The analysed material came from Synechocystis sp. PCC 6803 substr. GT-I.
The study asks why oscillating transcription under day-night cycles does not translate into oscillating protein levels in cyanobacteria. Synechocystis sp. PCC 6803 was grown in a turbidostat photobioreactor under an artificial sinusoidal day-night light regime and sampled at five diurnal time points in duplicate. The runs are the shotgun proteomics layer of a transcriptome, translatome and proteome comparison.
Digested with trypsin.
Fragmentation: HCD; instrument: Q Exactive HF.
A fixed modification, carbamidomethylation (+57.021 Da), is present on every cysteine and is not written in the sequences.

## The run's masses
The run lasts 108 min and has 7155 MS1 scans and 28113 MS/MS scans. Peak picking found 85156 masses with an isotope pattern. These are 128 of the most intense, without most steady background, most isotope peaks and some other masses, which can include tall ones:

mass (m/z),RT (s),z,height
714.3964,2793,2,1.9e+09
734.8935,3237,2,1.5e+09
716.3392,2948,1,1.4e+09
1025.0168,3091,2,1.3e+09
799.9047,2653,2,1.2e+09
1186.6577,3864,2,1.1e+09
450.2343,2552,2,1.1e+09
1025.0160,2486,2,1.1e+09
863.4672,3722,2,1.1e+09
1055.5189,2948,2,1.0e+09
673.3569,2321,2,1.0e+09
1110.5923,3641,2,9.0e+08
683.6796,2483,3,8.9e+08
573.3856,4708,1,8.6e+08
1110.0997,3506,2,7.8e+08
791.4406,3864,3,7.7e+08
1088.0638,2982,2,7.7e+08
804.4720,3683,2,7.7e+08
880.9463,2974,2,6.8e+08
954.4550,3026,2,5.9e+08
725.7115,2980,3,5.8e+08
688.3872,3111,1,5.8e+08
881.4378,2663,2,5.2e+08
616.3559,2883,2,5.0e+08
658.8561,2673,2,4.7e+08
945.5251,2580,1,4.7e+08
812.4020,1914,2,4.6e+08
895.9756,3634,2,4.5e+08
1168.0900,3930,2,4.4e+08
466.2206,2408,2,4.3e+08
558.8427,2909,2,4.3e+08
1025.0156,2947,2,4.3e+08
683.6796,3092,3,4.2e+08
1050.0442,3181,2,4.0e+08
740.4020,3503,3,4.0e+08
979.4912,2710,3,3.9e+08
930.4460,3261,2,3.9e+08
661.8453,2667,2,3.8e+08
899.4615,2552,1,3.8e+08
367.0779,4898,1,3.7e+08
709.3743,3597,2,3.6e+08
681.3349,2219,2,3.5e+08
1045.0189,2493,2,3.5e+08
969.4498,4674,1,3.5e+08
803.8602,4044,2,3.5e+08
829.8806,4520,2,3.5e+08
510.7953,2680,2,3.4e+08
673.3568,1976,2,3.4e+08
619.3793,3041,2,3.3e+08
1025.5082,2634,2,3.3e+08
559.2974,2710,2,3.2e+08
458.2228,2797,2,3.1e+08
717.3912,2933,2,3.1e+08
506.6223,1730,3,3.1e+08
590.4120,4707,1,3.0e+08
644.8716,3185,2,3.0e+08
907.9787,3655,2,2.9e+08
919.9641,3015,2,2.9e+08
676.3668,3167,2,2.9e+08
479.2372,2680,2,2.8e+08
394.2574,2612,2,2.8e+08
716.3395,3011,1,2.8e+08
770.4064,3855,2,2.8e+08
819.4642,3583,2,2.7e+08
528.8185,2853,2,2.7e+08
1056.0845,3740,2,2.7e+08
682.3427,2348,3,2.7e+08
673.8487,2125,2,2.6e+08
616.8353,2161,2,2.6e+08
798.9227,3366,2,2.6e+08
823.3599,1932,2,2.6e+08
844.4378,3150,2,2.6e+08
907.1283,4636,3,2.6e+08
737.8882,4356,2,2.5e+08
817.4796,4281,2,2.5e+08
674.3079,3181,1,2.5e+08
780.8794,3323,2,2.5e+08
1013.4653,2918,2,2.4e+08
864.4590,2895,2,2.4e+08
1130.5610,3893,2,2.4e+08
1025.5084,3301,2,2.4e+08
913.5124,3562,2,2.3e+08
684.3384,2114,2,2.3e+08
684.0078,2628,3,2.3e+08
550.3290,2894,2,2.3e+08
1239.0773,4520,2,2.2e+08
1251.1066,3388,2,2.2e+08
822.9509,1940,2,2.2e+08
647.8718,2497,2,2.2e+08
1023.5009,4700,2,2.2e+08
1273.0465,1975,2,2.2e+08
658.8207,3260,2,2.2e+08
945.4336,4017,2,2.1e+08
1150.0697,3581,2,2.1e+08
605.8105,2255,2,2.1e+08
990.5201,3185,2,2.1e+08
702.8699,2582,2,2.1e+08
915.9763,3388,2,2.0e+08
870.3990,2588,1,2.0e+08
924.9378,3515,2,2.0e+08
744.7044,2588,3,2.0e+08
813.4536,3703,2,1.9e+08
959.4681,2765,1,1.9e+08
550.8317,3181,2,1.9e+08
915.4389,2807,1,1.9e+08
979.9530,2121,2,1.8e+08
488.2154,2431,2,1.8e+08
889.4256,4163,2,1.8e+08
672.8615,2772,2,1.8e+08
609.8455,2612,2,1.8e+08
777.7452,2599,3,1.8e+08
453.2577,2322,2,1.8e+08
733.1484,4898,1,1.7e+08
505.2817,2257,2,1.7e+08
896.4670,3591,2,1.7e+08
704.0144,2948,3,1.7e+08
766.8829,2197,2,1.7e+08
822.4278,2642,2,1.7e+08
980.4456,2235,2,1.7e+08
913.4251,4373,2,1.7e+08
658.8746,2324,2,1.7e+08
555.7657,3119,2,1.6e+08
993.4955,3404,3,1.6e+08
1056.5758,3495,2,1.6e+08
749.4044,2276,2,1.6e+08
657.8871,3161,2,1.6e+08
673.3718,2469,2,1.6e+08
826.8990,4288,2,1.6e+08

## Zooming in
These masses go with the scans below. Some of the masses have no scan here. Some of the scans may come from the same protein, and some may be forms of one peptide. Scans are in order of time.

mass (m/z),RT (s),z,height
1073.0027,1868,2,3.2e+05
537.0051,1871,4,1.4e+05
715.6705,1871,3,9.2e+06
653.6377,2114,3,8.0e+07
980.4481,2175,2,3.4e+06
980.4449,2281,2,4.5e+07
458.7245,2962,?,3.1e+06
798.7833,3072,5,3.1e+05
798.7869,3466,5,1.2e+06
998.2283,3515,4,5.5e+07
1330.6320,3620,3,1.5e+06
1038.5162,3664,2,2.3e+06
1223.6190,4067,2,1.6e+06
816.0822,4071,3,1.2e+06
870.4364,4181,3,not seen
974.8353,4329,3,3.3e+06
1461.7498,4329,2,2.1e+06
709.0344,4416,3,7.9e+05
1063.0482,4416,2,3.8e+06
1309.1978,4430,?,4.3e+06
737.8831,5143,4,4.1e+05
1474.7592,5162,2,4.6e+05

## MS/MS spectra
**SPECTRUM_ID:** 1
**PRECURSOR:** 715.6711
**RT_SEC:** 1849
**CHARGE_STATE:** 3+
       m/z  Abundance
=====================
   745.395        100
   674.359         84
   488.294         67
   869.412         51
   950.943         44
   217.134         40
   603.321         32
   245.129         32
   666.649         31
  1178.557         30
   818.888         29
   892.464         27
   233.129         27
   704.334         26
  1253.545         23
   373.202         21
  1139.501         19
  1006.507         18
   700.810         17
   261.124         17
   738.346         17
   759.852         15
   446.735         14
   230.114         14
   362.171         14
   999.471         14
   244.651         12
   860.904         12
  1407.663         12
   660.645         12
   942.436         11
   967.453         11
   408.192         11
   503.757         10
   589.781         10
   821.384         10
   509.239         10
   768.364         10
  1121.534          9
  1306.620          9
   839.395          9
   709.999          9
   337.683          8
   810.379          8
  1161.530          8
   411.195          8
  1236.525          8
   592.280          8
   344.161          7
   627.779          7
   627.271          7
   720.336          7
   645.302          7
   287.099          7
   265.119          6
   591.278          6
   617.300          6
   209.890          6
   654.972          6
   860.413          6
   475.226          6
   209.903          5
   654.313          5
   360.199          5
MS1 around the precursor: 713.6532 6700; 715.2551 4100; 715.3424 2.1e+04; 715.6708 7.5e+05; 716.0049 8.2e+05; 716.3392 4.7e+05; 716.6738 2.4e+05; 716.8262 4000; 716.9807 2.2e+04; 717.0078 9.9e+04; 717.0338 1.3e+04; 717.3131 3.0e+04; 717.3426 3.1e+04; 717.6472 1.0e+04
What each peak is: y(4) (488.294); y(4)++ (244.651); y(5) (603.321); y(6) (674.359); y(6)++ (337.683); y(7) (745.395); y(7)++ (373.202); y(8) (892.464); y(8)++ (446.735); y(9) (1006.507); y(9)++ (503.757); y(10) (1121.534); y(11) (1178.557); y(11)++ (589.781); y(12) (1306.620); y(13) (1407.663); y(13)++ (704.334); y(14)++ (768.364); y(15)++ (818.888); y(16)++ (869.412); y(17)++ (950.943); y(18)++ (999.471); y(18)+++ (666.649); b(2) (245.129); b(3) (408.192); b(4) (509.239); b(6) (738.346); b(7) (839.395); b(8) (967.453); b(10) (1139.501); b(11) (1253.545); y(11)-NH3 (1161.530); y(12)-NH3++ (645.302); y(14)-NH3++ (759.852); y(15)-NH3++ (810.379); y(16)-H2O++ (860.413); y(16)-NH3++ (860.904); y(17)-NH3++ (942.436); b(5)-H2O (592.280); b(6)-H2O (720.336); b(7)-H2O (821.384); b(11)-NH3 (1236.525); a(2) (217.134); p-NH3+++ (709.999); internal TQ (230.114); internal PY-CO (233.129); internal PY (261.124); internal YT (265.119); internal GN[Deamidated]N (287.099); internal PYT-H2O (344.161); internal PYT (362.171); internal PYTTQ (591.278)
Possible identities:
#1 FPYTTQTQGN[Deamidated]NFAADQRGK (0.98)
Source protein: C-phycocyanin alpha subunit (cpcA, Q54715)

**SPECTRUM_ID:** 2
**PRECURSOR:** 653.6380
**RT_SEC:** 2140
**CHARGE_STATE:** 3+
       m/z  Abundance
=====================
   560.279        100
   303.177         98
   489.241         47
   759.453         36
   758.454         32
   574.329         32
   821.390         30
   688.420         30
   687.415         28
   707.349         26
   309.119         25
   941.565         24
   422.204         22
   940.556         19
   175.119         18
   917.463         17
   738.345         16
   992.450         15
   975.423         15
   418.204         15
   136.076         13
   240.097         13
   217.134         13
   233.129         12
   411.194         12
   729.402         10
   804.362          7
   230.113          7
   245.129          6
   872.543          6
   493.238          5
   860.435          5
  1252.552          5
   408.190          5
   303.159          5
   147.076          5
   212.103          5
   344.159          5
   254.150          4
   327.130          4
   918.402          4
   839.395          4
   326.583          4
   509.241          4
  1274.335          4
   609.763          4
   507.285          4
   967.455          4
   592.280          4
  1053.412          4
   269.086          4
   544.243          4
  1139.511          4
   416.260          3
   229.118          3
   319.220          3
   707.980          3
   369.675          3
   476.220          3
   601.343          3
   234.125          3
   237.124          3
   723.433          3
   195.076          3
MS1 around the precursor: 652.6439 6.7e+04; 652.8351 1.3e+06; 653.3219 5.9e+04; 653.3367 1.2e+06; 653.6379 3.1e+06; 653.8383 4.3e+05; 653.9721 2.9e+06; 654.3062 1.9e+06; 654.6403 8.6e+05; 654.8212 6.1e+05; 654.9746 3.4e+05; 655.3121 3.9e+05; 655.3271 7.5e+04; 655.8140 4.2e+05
Against scan 1, this peptide measures about 186.10 Da lighter. The peaks in common include that scan's b(2), b(3), b(4), b(6), b(7) and b(8). Shifted by that mass: scan 1's y(11) to 992.450 (y(9) here).
What each peak is: y(1) (175.119); y(2) (303.177); y(3) (418.204); y(4) (489.241); y(5) (560.279); y(6) (707.349); y(7) (821.390); y(7)++ (411.194); y(9) (992.450); b(2) (245.129); b(3) (408.190); b(4) (509.241); b(6) (738.345); b(7) (839.395); b(8) (967.455); b(11) (1252.552); y(7)-NH3 (804.362); y(8)-NH3 (918.402); y(9)-NH3 (975.423); b(5)-H2O (592.280); a(2) (217.134); internal TQ-H2O (212.103); internal TQ (230.113); Imm-Y (136.076)
Possible identities:
#1 FPYTTQTQGNNFAADQR (0.99)
Source protein: C-phycocyanin alpha subunit (cpcA, Q54715)

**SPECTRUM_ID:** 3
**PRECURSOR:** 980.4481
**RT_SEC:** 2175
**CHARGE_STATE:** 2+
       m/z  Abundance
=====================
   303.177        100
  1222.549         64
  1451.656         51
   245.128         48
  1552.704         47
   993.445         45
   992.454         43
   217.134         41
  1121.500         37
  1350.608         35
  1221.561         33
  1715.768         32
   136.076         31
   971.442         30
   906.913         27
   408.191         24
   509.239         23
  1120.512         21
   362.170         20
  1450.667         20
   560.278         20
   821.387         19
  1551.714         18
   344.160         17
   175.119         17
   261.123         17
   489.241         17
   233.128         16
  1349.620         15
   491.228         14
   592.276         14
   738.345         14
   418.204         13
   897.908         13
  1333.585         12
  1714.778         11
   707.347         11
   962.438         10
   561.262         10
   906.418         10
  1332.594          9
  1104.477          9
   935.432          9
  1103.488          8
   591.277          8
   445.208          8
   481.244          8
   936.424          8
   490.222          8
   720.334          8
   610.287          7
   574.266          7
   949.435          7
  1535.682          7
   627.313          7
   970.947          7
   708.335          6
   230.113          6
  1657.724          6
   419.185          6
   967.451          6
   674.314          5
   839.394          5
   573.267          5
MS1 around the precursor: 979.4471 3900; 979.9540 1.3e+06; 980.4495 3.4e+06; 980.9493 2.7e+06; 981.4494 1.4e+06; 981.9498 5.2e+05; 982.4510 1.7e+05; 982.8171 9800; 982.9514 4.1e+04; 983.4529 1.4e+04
Compared with scan 2, the neutral mass is about 0.99 Da heavier. Recurring here: that scan's b(8), y(1), y(2), y(3), y(4), y(5), y(6) and y(7). Moved by the same mass: scan 2's y(9) to 993.445.
What each peak is: y(1) (175.119); y(2) (303.177); y(3) (418.204); y(4) (489.241); y(5) (560.278); y(6) (707.347); y(7) (821.387); y(8) (936.424); y(9) (993.445); y(10) (1121.500); y(11) (1222.549); y(12) (1350.608); y(13) (1451.656); y(14) (1552.704); y(15) (1715.768); y(16)++ (906.913); b(2) (245.128); b(3) (408.191); b(4) (509.239); b(5) (610.287); b(6) (738.345); b(7) (839.394); b(8) (967.451); b(15) (1657.724); y(10)-H2O (1103.488); y(10)-NH3 (1104.477); y(12)-H2O (1332.594); y(12)-NH3 (1333.585); y(14)-NH3 (1535.682); y(16)-H2O++ (897.908); b(4)-H2O (491.228); b(5)-H2O (592.276); b(6)-H2O (720.334); b(8)-H2O (949.435); a(2) (217.134); a(4) (481.244); p-H2O++ (971.442); internal TQ (230.113); internal PY-CO (233.128); internal PY (261.123); internal PYT-H2O (344.160); internal PYT (362.170); internal PYTTQ (591.277); Imm-Y (136.076)
Possible identities:
#1 FPYTTQTQGN[Deamidated]NFAADQR (0.85)
#2 FPYTTQTQGNN[Deamidated]FAADQR (0.10)
The peaks do not settle the modification site.
Source protein: C-phycocyanin alpha subunit (cpcA, Q54715)

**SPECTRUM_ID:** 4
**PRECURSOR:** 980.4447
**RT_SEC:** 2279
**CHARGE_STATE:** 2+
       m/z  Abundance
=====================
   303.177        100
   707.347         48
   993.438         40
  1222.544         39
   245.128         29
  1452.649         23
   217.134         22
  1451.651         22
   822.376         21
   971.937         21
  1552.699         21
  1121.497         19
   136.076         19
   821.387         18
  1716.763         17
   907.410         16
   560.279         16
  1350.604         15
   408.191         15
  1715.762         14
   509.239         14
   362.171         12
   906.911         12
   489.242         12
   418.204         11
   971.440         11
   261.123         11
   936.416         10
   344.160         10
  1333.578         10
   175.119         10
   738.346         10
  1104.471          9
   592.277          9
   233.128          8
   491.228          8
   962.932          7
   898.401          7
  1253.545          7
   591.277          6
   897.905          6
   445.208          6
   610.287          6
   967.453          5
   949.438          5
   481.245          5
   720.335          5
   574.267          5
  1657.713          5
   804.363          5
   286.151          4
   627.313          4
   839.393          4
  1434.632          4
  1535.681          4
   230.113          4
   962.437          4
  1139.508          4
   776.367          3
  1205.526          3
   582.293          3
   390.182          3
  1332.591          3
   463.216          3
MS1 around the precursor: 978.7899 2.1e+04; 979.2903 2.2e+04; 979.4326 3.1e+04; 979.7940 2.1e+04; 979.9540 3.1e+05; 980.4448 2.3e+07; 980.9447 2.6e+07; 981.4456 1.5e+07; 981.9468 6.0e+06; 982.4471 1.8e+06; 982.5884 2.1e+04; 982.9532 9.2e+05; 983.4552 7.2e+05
The same precursor as scan 3, but 2 min later. A modification may sit on another residue here, which would move the fragments between the two sites. Shared peaks include scan 3's y(9), y(10), y(11), y(12), y(13), y(14), y(15) and y(16)++.
What each peak is: y(1) (175.119); y(2) (303.177); y(3) (418.204); y(4) (489.242); y(5) (560.279); y(6) (707.347); y(7) (822.376); y(8) (936.416); y(9) (993.438); y(10) (1121.497); y(11) (1222.544); y(12) (1350.604); y(13) (1451.651); y(14) (1552.699); y(15) (1715.762); y(16)++ (906.911); b(2) (245.128); b(3) (408.191); b(4) (509.239); b(5) (610.287); b(6) (738.346); b(7) (839.393); b(8) (967.453); b(11) (1253.545); b(15) (1657.713); y(2)-NH3 (286.151); y(7)-H2O (804.363); y(10)-NH3 (1104.471); y(11)-NH3 (1205.526); y(12)-H2O (1332.591); y(12)-NH3 (1333.578); y(13)-NH3 (1434.632); y(14)-NH3 (1535.681); y(16)-H2O++ (897.905); y(16)-NH3++ (898.401); b(3)-H2O (390.182); b(4)-H2O (491.228); b(5)-H2O (592.277); b(6)-H2O (720.335); b(7)-H2O (821.387); b(8)-H2O (949.438); a(2) (217.134); a(4) (481.245); a(5) (582.293); p-H2O++ (971.440); p-NH3++ (971.937); internal TQ (230.113); internal PY-CO (233.128); internal PY (261.123); internal PYT-H2O (344.160); internal PYT (362.171); internal PYTT (463.216); internal PYTTQ (591.277); Imm-Y (136.076); y(16)++ isotope (907.410); y(13) isotope (1452.649); y(15) isotope (1716.763)
Possible identities:
#1 FPYTTQTQGNN[Deamidated]FAADQR (0.55)
#2 FPYTTQTQGN[Deamidated]NFAADQR (0.40)
The peaks do not settle the modification site.
Source protein: C-phycocyanin alpha subunit (cpcA, Q54715)

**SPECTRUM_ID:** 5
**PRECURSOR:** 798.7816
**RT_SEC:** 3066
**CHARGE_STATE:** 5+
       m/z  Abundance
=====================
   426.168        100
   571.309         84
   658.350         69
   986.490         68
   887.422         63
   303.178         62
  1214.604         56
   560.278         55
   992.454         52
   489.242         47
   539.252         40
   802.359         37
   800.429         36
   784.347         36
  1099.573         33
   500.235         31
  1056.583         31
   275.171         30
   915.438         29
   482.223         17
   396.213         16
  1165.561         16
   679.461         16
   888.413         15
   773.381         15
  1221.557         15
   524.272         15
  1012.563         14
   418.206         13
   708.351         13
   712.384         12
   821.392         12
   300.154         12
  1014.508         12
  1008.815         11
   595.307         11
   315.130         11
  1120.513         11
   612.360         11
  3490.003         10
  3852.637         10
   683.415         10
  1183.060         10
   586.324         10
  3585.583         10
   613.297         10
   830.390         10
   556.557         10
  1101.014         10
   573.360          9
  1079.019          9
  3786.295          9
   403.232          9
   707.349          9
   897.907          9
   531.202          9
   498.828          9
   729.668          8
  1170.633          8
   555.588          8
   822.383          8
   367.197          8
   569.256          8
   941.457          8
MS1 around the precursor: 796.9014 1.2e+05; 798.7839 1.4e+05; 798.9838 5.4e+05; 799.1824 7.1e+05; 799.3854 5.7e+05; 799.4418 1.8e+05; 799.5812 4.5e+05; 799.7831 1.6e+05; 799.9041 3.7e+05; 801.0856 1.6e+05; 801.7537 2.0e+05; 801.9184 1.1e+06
Against scan 3, the neutral mass is about 2029.99 Da heavier. Recurring here: that scan's y(2), y(3), y(4), y(5), y(6) and y(7).
What each peak is: y(2) (303.178); y(3) (418.206); y(4) (489.242); y(5) (560.278); y(6) (707.349); y(7) (821.392); y(9) (992.454); y(10) (1120.513); y(11) (1221.557); y(19)++ (1101.014); b(8) (802.359); b(9) (915.438); b(10) (1014.508); y(16)-NH3++ (897.907); b(6)-H2O (569.256); b(8)-H2O (784.347); internal N[Deamidated]AQ (315.130)
Possible identities:
#1 ALTDN[Deamidated]AQSLVN[Deamidated]GAAQAVYNKFPYTTQTQGNNFAADQR (0.65)
#2 ALTDN[Deamidated]AQSLVNGAAQAVYN[Deamidated]KFPYTTQTQGNNFAADQR (0.10)
#3 ALTDNAQ[Deamidated]SLVN[Deamidated]GAAQAVYNKFPYTTQTQGNNFAADQR (0.05)
#4 another sequence or form (0.20)
The peaks do not settle the modification site.
Source protein: C-phycocyanin alpha subunit (cpcA, Q54715), if the peptide is right

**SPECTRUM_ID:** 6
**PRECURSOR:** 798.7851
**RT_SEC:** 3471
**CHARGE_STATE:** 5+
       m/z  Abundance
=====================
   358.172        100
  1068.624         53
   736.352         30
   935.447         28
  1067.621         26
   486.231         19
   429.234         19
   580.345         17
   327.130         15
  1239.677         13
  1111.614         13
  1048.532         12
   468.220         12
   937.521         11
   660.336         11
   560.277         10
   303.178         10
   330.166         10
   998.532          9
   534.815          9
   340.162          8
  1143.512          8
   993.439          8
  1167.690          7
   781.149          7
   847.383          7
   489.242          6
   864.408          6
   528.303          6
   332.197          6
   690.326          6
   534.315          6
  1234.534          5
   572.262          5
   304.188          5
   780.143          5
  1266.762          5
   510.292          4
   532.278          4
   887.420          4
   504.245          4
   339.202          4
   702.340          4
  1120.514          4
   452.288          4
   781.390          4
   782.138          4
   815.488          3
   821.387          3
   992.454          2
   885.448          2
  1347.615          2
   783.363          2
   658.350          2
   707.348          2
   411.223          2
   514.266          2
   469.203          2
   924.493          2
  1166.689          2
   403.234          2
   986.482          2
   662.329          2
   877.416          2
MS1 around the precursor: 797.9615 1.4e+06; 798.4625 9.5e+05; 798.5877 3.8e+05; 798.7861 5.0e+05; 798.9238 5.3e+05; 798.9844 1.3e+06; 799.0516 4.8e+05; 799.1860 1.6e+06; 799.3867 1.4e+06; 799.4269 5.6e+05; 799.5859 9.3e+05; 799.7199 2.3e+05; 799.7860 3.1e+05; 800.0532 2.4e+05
What each peak is: y(2) (303.178); y(4) (489.242); y(5) (560.277); y(6) (707.348); y(7) (821.387); y(8)++ (468.220); y(9) (992.454); y(10) (1120.514); y(6)-NH3 (690.326); b(8)-H2O (783.363)
Possible identities:
#1 ALTDNAQSLVN[Deamidated]GAAQAVYN[Deamidated]KFPYTTQTQGNNFAADQR (0.35)
#2 ALTDNAQSLVN[Deamidated]GAAQ[Deamidated]AVYNKFPYTTQTQGNNFAADQR (0.05)
#3 ALTDNAQSLVN[Deamidated]GAAQAVYNKFPYTTQ[Deamidated]TQGNNFAADQR (0.05)
#4 another sequence or form (0.55)
The peaks do not settle the modification site.
Source protein: C-phycocyanin alpha subunit (cpcA, Q54715), if the peptide is right

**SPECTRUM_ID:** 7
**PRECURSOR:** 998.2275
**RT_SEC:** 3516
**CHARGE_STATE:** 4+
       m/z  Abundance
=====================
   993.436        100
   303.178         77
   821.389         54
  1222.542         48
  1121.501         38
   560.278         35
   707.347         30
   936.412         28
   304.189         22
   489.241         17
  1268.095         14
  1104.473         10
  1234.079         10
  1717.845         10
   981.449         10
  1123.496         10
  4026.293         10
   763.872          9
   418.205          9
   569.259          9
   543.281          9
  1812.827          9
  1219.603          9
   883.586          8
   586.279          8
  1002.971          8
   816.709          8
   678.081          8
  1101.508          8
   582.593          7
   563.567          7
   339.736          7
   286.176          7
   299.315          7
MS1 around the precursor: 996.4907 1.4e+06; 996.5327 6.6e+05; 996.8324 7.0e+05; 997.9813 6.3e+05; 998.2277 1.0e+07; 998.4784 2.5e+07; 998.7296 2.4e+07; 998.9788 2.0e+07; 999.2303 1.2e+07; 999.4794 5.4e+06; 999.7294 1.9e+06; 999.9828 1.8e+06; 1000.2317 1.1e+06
Relative to scan 3, the neutral mass is about 2030.00 Da heavier. The peaks in common include that scan's y(4), y(5), y(6), y(7), y(8), y(9), y(10) and y(11).
What each peak is: y(2) (303.178); y(3) (418.205); y(4) (489.241); y(5) (560.278); y(6) (707.347); y(7) (821.389); y(8) (936.412); y(9) (993.436); y(10) (1121.501); y(11) (1222.542); y(16) (1812.827); y(19)++ (1101.508); y(22)++ (1268.095); b(3) (286.176); b(6) (586.279); b(23)++ (1219.603); y(10)-NH3 (1104.473); b(6)-NH3 (569.259)
Possible identities:
#1 ALTDNAQSLVN[Deamidated]GAAQAVYNKFPYTTQTQGN[Deamidated]NFAADQR (0.80)
#2 another sequence or form (0.20)
Source protein: C-phycocyanin alpha subunit (cpcA, Q54715), if the peptide is right

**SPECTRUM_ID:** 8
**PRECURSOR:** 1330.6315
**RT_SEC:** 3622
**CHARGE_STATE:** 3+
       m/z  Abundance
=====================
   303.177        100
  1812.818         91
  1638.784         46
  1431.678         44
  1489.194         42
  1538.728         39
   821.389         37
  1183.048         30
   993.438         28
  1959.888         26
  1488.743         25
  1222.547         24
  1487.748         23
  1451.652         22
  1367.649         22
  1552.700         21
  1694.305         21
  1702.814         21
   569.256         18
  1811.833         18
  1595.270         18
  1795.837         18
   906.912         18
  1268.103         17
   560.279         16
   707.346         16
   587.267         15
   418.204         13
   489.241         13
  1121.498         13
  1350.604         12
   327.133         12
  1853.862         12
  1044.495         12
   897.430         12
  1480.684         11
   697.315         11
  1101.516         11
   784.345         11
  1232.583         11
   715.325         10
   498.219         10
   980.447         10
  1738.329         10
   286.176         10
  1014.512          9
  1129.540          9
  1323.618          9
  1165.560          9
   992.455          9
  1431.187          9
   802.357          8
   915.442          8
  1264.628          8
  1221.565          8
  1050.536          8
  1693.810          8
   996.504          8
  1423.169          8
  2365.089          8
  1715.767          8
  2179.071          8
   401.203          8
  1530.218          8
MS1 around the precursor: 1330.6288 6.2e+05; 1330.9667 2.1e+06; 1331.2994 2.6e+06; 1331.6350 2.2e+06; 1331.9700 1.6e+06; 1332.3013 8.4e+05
What each peak is: y(2) (303.177); y(3) (418.204); y(4) (489.241); y(5) (560.279); y(6) (707.346); y(7) (821.389); y(9) (993.438); y(10) (1121.498); y(11) (1222.547); y(12) (1350.604); y(13) (1451.652); y(14) (1552.700); y(15) (1715.767); y(16) (1812.818); y(16)++ (906.912); y(17) (1959.888); y(17)++ (980.447); y(18)++ (1044.495); y(19)++ (1101.516); y(20) (2365.089); y(20)++ (1183.048); y(21)++ (1232.583); y(22)++ (1268.103); y(24)++ (1367.649); y(26)++ (1431.678); b(3) (286.176); b(4) (401.203); b(6) (587.267); b(7) (715.325); b(8) (802.357); b(9) (915.442); b(10) (1014.512); y(23)-NH3++ (1323.618); y(26)-NH3++ (1423.169); y(31)-NH3++ (1693.810); b(5)-H2O (498.219); b(6)-H2O (569.256); b(7)-H2O (697.315); b(8)-H2O (784.345); b(9)-H2O (897.430); b(10)-H2O (996.504); y(31)-NH3++ isotope (1694.305)
Possible identities:
#1 ALTDN[Deamidated]AQSLVNGAAQAVYNKFPYTTQTQGN[Deamidated]NFAADQR (0.40)
#2 ALTDNAQ[Deamidated]SLVNGAAQAVYNKFPYTTQTQGN[Deamidated]NFAADQR (0.25)
#3 ALTDNAQSLVN[Deamidated]GAAQAVYNKFPYTTQTQGN[Deamidated]NFAADQR (0.25)
The peaks do not settle the modification site.
Source protein: C-phycocyanin alpha subunit (cpcA, Q54715)

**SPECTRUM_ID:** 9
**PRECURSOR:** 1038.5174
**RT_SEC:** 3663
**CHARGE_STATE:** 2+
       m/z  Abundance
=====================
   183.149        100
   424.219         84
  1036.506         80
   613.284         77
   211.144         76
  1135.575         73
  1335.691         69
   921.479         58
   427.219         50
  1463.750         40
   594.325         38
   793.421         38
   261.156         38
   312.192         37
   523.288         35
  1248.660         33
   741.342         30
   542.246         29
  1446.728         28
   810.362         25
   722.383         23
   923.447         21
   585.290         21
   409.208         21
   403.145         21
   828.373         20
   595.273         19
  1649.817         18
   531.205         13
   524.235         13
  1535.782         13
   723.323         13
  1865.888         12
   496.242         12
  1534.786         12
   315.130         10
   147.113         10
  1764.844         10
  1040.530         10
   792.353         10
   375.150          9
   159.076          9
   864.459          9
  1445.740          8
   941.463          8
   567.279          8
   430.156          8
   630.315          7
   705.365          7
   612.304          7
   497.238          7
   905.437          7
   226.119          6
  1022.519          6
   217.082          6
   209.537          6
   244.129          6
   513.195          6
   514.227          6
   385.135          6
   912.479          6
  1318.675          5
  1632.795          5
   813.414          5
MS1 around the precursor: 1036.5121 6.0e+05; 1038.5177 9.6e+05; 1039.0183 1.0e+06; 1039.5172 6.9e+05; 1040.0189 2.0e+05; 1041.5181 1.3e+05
What each peak is: y(1) (147.113); y(2) (261.156); y(3) (424.219); y(4) (523.288); y(5) (594.325); y(6) (722.383); y(7) (793.421); y(8) (864.459); y(9) (921.479); y(2)-NH3 (244.129); y(14)-NH3 (1445.740)
Possible identities:
#1 [Formyl]-ALTDNAQSLVNGAAQAVYNK (0.25)
#2 ALT[Formyl]DNAQSLVNGAAQAVYNK (0.05)
#3 another sequence or form (0.70)
The peaks do not settle the modification site.
Source protein: C-phycocyanin alpha subunit (cpcA, Q54715), if the peptide is right

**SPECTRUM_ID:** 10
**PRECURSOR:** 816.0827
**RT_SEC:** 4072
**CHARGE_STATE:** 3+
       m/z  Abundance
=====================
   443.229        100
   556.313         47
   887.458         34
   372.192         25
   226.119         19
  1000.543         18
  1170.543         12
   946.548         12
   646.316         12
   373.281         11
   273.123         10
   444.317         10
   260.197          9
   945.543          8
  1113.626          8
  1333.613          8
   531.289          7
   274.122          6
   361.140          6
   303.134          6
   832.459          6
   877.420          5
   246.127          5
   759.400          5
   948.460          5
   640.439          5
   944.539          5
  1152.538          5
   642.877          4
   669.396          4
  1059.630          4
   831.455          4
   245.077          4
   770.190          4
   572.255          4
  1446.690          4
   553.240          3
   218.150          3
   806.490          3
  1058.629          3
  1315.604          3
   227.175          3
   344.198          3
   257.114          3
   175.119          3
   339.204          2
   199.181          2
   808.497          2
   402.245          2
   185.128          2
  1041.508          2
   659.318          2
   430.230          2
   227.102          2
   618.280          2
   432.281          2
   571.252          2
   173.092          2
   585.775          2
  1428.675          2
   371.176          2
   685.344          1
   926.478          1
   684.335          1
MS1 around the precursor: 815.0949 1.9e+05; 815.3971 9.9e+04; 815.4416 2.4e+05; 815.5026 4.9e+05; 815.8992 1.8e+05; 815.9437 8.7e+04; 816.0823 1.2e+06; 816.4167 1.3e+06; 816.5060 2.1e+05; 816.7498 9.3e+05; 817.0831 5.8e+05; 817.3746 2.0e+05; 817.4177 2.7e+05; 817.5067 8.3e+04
What each peak is: y(1) (175.119); y(3) (402.245); y(4) (531.289); y(5) (646.316); y(6) (759.400); y(8) (887.458); y(9) (1000.543); y(10) (1113.626); b(2) (274.122); b(7) (659.318); b(10) (926.478); b(11) (1041.508); b(12) (1170.543); b(13) (1333.613); b(14) (1446.690); b(12)-H2O (1152.538); b(13)-H2O (1315.604); b(14)-H2O (1428.675); a(2) (246.127); internal PLDEY (618.280)
Possible identities:
#1 CLVAGGTGPLDEYLIAGIDEINR (0.99)
Source protein: C-phycocyanin alpha subunit (cpcA, Q54715)

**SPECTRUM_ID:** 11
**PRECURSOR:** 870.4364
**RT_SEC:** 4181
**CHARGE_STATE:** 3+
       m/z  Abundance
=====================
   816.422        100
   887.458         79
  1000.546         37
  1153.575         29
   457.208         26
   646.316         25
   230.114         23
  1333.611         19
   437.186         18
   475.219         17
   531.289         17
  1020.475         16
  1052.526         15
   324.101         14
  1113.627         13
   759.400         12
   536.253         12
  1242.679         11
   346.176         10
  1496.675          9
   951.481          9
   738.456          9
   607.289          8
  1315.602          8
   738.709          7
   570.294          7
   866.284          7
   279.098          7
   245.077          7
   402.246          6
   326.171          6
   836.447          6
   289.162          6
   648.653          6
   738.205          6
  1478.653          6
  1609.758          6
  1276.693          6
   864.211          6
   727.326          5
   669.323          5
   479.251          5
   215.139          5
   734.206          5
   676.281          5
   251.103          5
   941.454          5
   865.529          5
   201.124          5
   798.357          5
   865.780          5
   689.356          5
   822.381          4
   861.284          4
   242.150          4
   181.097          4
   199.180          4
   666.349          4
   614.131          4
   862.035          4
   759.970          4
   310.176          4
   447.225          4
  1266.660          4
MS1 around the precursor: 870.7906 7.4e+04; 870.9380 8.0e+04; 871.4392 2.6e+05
Against scan 10, this peptide measures about 163.06 Da heavier. Recurring here: that scan's y(3), y(4), y(5), y(6), y(8), y(9) and y(10). Moved by the same mass: scan 10's b(2) to 437.186 (b(3) here), b(7) to 822.381 (b(8) here), b(12) to 1333.611 (b(13) here), b(13) to 1496.675 (b(14) here), b(14) to 1609.758 (b(15) here).
What each peak is: y(2) (289.162); y(3) (402.246); y(4) (531.289); y(5) (646.316); y(6) (759.400); y(7) (816.422); y(8) (887.458); y(9) (1000.546); y(10) (1113.627); y(11) (1276.693); b(2) (324.101); b(3) (437.186); b(4) (536.253); b(5) (607.289); b(8) (822.381); b(13) (1333.611); b(14) (1496.675); b(15) (1609.758); b(13)-H2O (1315.602); b(14)-H2O (1478.653); internal IAG (242.150); internal DE (245.077); internal PLD (326.171)
Possible identities:
#1 YCLVAGGTGPLDEYLIAGIDEINR (0.99)
Source protein: C-phycocyanin alpha subunit (cpcA, Q54715)

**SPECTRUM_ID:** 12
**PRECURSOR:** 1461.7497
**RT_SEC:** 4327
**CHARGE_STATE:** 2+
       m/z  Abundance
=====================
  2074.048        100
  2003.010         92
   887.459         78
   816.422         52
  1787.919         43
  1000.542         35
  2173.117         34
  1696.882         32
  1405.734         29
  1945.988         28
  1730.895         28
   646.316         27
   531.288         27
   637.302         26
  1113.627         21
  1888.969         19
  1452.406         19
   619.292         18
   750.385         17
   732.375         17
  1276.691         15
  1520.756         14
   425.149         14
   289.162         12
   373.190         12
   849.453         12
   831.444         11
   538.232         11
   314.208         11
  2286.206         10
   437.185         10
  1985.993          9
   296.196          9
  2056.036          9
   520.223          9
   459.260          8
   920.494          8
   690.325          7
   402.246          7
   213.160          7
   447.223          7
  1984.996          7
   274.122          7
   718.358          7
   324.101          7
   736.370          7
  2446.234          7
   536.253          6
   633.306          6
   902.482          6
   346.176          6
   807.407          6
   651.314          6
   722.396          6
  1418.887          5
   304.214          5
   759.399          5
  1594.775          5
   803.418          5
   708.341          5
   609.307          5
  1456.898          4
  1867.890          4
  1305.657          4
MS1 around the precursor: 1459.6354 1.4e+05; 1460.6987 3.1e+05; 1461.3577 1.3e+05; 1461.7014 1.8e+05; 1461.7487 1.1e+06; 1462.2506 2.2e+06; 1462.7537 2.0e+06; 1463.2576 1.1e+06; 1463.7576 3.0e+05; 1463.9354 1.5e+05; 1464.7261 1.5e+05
Against scan 11, the neutral mass is about 313.20 Da heavier. Shared peaks include scan 11's y(4), y(5), y(6), y(7), y(8), y(9), y(10) and y(11). Moved by the same mass: scan 11's b(2) to 637.302 (b(5) here), b(3) to 750.385 (b(6) here), b(4) to 849.453 (b(7) here), b(5) to 920.494 (b(8) here).
What each peak is: y(2) (289.162); y(3) (402.246); y(4) (531.288); y(5) (646.316); y(6) (759.399); y(7) (816.422); y(8) (887.459); y(9) (1000.542); y(10) (1113.627); y(11) (1276.691); y(12) (1405.734); y(13) (1520.756); y(15) (1730.895); y(16) (1787.919); y(17) (1888.969); y(18) (1945.988); y(19) (2003.010); y(20) (2074.048); y(21) (2173.117); y(22) (2286.206); y(23) (2446.234); b(2) (213.160); b(3) (314.208); b(5) (637.302); b(6) (750.385); b(7) (849.453); b(8) (920.494); y(19)-H2O (1984.996); y(19)-NH3 (1985.993); y(20)-H2O (2056.036); b(3)-H2O (296.196); b(4)-H2O (459.260); b(5)-H2O (619.292); b(6)-H2O (732.375); b(7)-H2O (831.444); b(8)-H2O (902.482); a(5) (609.307); a(6) (722.396); internal CL (274.122); internal YC (324.101); internal CLV (373.190); internal TYC (425.149); internal YCL (437.185); internal YCLV (536.253); internal TYCL (538.232)
Possible identities:
#1 IVTYCLVAGGTGPLDEYLIAGIDEINR (0.99)
Source protein: C-phycocyanin alpha subunit (cpcA, Q54715)

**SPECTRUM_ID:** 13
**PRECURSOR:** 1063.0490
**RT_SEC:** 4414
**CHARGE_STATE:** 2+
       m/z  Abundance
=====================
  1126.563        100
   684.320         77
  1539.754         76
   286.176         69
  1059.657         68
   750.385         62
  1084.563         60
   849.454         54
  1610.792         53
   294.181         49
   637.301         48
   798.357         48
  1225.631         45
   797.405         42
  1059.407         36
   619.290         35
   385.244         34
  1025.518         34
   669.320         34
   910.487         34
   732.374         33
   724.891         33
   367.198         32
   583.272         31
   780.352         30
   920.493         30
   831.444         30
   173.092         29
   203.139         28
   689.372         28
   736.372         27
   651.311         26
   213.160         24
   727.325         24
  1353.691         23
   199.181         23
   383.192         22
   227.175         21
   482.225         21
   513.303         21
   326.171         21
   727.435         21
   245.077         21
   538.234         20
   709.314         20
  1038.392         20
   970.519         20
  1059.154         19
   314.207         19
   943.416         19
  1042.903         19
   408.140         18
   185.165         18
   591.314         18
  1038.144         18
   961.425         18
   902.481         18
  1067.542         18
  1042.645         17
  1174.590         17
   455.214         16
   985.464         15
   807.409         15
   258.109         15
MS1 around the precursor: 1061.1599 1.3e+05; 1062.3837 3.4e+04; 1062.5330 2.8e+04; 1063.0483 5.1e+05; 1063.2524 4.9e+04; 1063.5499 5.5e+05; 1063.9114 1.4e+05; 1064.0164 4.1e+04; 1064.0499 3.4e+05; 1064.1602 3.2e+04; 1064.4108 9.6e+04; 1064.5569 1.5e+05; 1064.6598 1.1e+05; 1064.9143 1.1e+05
Compared with scan 12, the neutral mass is about 797.40 Da lighter. Shared peaks include scan 12's b(2), b(3), b(5), b(6), b(7) and b(8). Shifted by that mass: that scan's y(9) to 203.139 (y(2) here).
What each peak is: y(2) (203.139); b(2) (213.160); b(3) (314.207); b(5) (637.301); b(6) (750.385); b(7) (849.454); b(8) (920.493); b(5)-H2O (619.290); b(6)-H2O (732.374); b(7)-H2O (831.444); b(8)-H2O (902.481); b(12)-H2O (1174.590); a(2) (185.165); internal PLD (326.171); internal GPLD (383.192); internal DEY (408.140); internal PLDE (455.214); internal TYCL (538.234)
Possible identities:
#1 IVTYCLVAGGTGPLDEYLIA (0.90)
Source protein: C-phycocyanin alpha subunit (cpcA, Q54715)

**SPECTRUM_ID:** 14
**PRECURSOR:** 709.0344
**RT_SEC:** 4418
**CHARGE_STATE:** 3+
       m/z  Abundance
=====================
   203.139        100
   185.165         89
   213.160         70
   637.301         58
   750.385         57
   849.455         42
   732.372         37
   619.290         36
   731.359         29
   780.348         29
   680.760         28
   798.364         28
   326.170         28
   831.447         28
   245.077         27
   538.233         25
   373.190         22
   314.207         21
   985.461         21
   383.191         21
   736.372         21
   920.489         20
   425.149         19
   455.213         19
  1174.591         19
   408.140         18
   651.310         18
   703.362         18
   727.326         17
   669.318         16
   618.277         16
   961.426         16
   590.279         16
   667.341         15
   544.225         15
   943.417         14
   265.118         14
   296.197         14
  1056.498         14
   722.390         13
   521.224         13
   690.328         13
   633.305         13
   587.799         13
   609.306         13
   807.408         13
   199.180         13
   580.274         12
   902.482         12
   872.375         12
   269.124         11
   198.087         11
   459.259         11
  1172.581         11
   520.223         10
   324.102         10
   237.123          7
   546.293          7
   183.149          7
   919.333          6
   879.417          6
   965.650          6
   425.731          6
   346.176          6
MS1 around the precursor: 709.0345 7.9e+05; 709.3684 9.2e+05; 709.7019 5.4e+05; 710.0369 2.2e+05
The same neutral mass as scan 13, in a different charge state and at about the same time. The peaks in common include scan 13's b(2), b(3), b(5), b(6), b(7), b(8) and y(2).
What each peak is: y(2) (203.139); b(2) (213.160); b(3) (314.207); b(5) (637.301); b(6) (750.385); b(7) (849.455); b(8) (920.489); b(3)-H2O (296.197); b(4)-H2O (459.259); b(5)-H2O (619.290); b(6)-H2O (732.372); b(7)-H2O (831.447); b(8)-H2O (902.482); b(12)-H2O (1174.591); a(2) (185.165); a(5) (609.306); a(6) (722.390); p-NH3+++ (703.362); internal TY-CO (237.123); internal DE (245.077); internal TY (265.118); internal YC (324.102); internal PLD (326.170); internal CLV (373.190); internal GPLD (383.191); internal DEY (408.140); internal TYC (425.149); internal PLDE (455.213); internal LDEY (521.224); internal TYCL (538.233); internal PLDEY (618.277); internal PLDEYL (731.359)
Possible identities:
#1 IVTYCLVAGGTGPLDEYLIA (0.90)
Source protein: C-phycocyanin alpha subunit (cpcA, Q54715)

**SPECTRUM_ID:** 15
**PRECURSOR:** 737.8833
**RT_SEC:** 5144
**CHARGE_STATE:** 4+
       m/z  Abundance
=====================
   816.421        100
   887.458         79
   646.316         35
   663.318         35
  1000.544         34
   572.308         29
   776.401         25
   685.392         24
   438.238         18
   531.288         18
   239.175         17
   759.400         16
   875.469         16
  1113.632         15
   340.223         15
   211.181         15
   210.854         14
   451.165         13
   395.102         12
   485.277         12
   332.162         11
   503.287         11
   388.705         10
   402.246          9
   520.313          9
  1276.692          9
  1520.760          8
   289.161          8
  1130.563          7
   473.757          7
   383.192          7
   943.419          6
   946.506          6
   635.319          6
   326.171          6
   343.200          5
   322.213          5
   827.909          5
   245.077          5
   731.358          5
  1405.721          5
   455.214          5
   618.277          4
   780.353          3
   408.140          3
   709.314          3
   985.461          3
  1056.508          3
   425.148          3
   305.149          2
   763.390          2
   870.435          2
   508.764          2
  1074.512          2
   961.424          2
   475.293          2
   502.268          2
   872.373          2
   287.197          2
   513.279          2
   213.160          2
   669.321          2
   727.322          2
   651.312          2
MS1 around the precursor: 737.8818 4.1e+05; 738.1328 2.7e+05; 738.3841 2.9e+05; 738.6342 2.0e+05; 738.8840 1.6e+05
Compared with scan 12, the neutral mass is about 26.02 Da heavier. Recurring here: scan 12's y(6), y(7), y(8), y(9), y(10), y(11), y(12) and y(13). Moved by the same mass: that scan's b(2) to 239.175, b(3) to 340.223, b(5) to 663.318, b(6) to 776.401, b(7) to 875.469.
What each peak is: y(2) (289.161); y(3) (402.246); y(4) (531.288); y(5) (646.316); y(6) (759.400); y(7) (816.421); y(8) (887.458); y(9) (1000.544); y(10) (1113.632); y(11) (1276.692); y(12) (1405.721); y(13) (1520.760); b(2) (239.175); b(3) (340.223); b(4) (503.287); b(5) (663.318); b(6) (776.401); b(7) (875.469); b(8) (946.506); y(4)-H2O (513.279); y(8)-NH3 (870.435); b(3)-H2O (322.213); b(4)-H2O (485.277); a(2) (211.181); a(4) (475.293); a(5) (635.319); internal LV (213.160); internal DE (245.077); internal PLD (326.171); internal GPLD (383.192); internal DEY (408.140); internal TYC (425.148); internal PLDE (455.214); internal PLDEY (618.277); internal PLDEYL (731.358)
Possible identities:
#1 [Delta:H(2)C(2)]-IVTYCLVAGGTGPLDEYLIAGIDEINR (0.85)
#2 another sequence or form (0.15)
Source protein: C-phycocyanin alpha subunit (cpcA, Q54715)

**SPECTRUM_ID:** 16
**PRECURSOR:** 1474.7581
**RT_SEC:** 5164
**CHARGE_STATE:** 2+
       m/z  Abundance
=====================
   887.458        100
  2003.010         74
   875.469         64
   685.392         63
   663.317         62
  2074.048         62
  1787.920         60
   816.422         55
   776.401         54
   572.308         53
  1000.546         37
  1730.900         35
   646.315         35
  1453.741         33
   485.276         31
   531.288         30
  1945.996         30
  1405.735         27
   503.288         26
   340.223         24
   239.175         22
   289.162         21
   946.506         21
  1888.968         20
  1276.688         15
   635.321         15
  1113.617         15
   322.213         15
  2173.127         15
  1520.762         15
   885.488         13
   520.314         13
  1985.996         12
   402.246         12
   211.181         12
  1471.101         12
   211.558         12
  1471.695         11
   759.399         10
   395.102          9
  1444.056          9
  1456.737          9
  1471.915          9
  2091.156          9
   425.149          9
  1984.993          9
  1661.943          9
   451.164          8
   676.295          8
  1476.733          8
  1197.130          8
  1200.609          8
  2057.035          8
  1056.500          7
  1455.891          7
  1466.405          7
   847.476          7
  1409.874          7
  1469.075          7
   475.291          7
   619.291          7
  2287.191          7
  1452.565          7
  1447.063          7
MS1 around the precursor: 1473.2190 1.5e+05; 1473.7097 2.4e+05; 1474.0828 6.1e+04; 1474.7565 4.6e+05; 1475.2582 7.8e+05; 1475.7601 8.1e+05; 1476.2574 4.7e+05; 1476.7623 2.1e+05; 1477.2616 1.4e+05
The same neutral mass as scan 15, at another charge and at about the same time. Shared peaks include scan 15's y(6), y(7), y(8), y(9), y(10), y(11), y(12) and y(13).
What each peak is: y(2) (289.162); y(3) (402.246); y(4) (531.288); y(5) (646.315); y(6) (759.399); y(7) (816.422); y(8) (887.458); y(9) (1000.546); y(10) (1113.617); y(11) (1276.688); y(12) (1405.735); y(13) (1520.762); y(15) (1730.900); y(16) (1787.920); y(17) (1888.968); y(18) (1945.996); y(19) (2003.010); y(20) (2074.048); y(21) (2173.127); b(2) (239.175); b(3) (340.223); b(4) (503.288); b(5) (663.317); b(6) (776.401); b(7) (875.469); b(8) (946.506); y(19)-H2O (1984.993); y(19)-NH3 (1985.996); y(20)-NH3 (2057.035); b(3)-H2O (322.213); b(4)-H2O (485.276); b(12)-H2O (1200.609); a(2) (211.181); a(4) (475.291); a(5) (635.321); a(7) (847.476); internal TYC (425.149)
Possible identities:
#1 [Delta:H(2)C(2)]-IVTYCLVAGGTGPLDEYLIAGIDEINR (0.90)
Source protein: C-phycocyanin alpha subunit (cpcA, Q54715)

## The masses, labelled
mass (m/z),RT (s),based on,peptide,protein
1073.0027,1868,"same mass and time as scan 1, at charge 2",FPYTTQTQGN[Deamidated]NFAADQRGK,cpcA
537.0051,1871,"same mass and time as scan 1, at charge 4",FPYTTQTQGN[Deamidated]NFAADQRGK,cpcA
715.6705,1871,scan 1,FPYTTQTQGN[Deamidated]NFAADQRGK,cpcA
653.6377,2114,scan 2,FPYTTQTQGNNFAADQR,cpcA
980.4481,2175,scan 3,FPYTTQTQGN[Deamidated]NFAADQR (site uncertain),cpcA
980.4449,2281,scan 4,FPYTTQTQGNN[Deamidated]FAADQR (site uncertain),cpcA
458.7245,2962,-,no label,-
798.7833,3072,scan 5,ALTDN[Deamidated]AQSLVN[Deamidated]GAAQAVYNKFPYTTQTQGNNFAADQR (uncertain),"cpcA, if the peptide is right"
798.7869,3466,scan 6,ALTDNAQSLVN[Deamidated]GAAQAVYN[Deamidated]KFPYTTQTQGNNFAADQR (only a guess),"cpcA, if the peptide is right"
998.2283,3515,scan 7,ALTDNAQSLVN[Deamidated]GAAQAVYNKFPYTTQTQGN[Deamidated]NFAADQR (uncertain),"cpcA, if the peptide is right"
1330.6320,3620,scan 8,ALTDN[Deamidated]AQSLVNGAAQAVYNKFPYTTQTQGN[Deamidated]NFAADQR (site uncertain),cpcA
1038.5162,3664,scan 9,[Formyl]-ALTDNAQSLVNGAAQAVYNK (only a guess),"cpcA, if the peptide is right"
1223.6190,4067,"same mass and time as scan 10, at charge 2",CLVAGGTGPLDEYLIAGIDEINR,cpcA
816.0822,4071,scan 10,CLVAGGTGPLDEYLIAGIDEINR,cpcA
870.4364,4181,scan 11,YCLVAGGTGPLDEYLIAGIDEINR,cpcA
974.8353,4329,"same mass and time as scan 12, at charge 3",IVTYCLVAGGTGPLDEYLIAGIDEINR,cpcA
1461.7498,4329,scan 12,IVTYCLVAGGTGPLDEYLIAGIDEINR,cpcA
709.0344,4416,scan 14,IVTYCLVAGGTGPLDEYLIA,cpcA
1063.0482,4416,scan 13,IVTYCLVAGGTGPLDEYLIA,cpcA
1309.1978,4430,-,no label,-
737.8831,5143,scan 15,[Delta:H(2)C(2)]-IVTYCLVAGGTGPLDEYLIAGIDEINR,cpcA
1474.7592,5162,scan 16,[Delta:H(2)C(2)]-IVTYCLVAGGTGPLDEYLIAGIDEINR,cpcA

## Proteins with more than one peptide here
- Scans 1, 2, 3, 4, 8, 10, 11, 12, 13, 14, 15 and 16: 7 peptides of C-phycocyanin alpha subunit (cpcA, Q54715). These scans cover residues 43-81 and 94-120 of its 162 residues. Scans 5, 6, 7 and 9 may belong here too.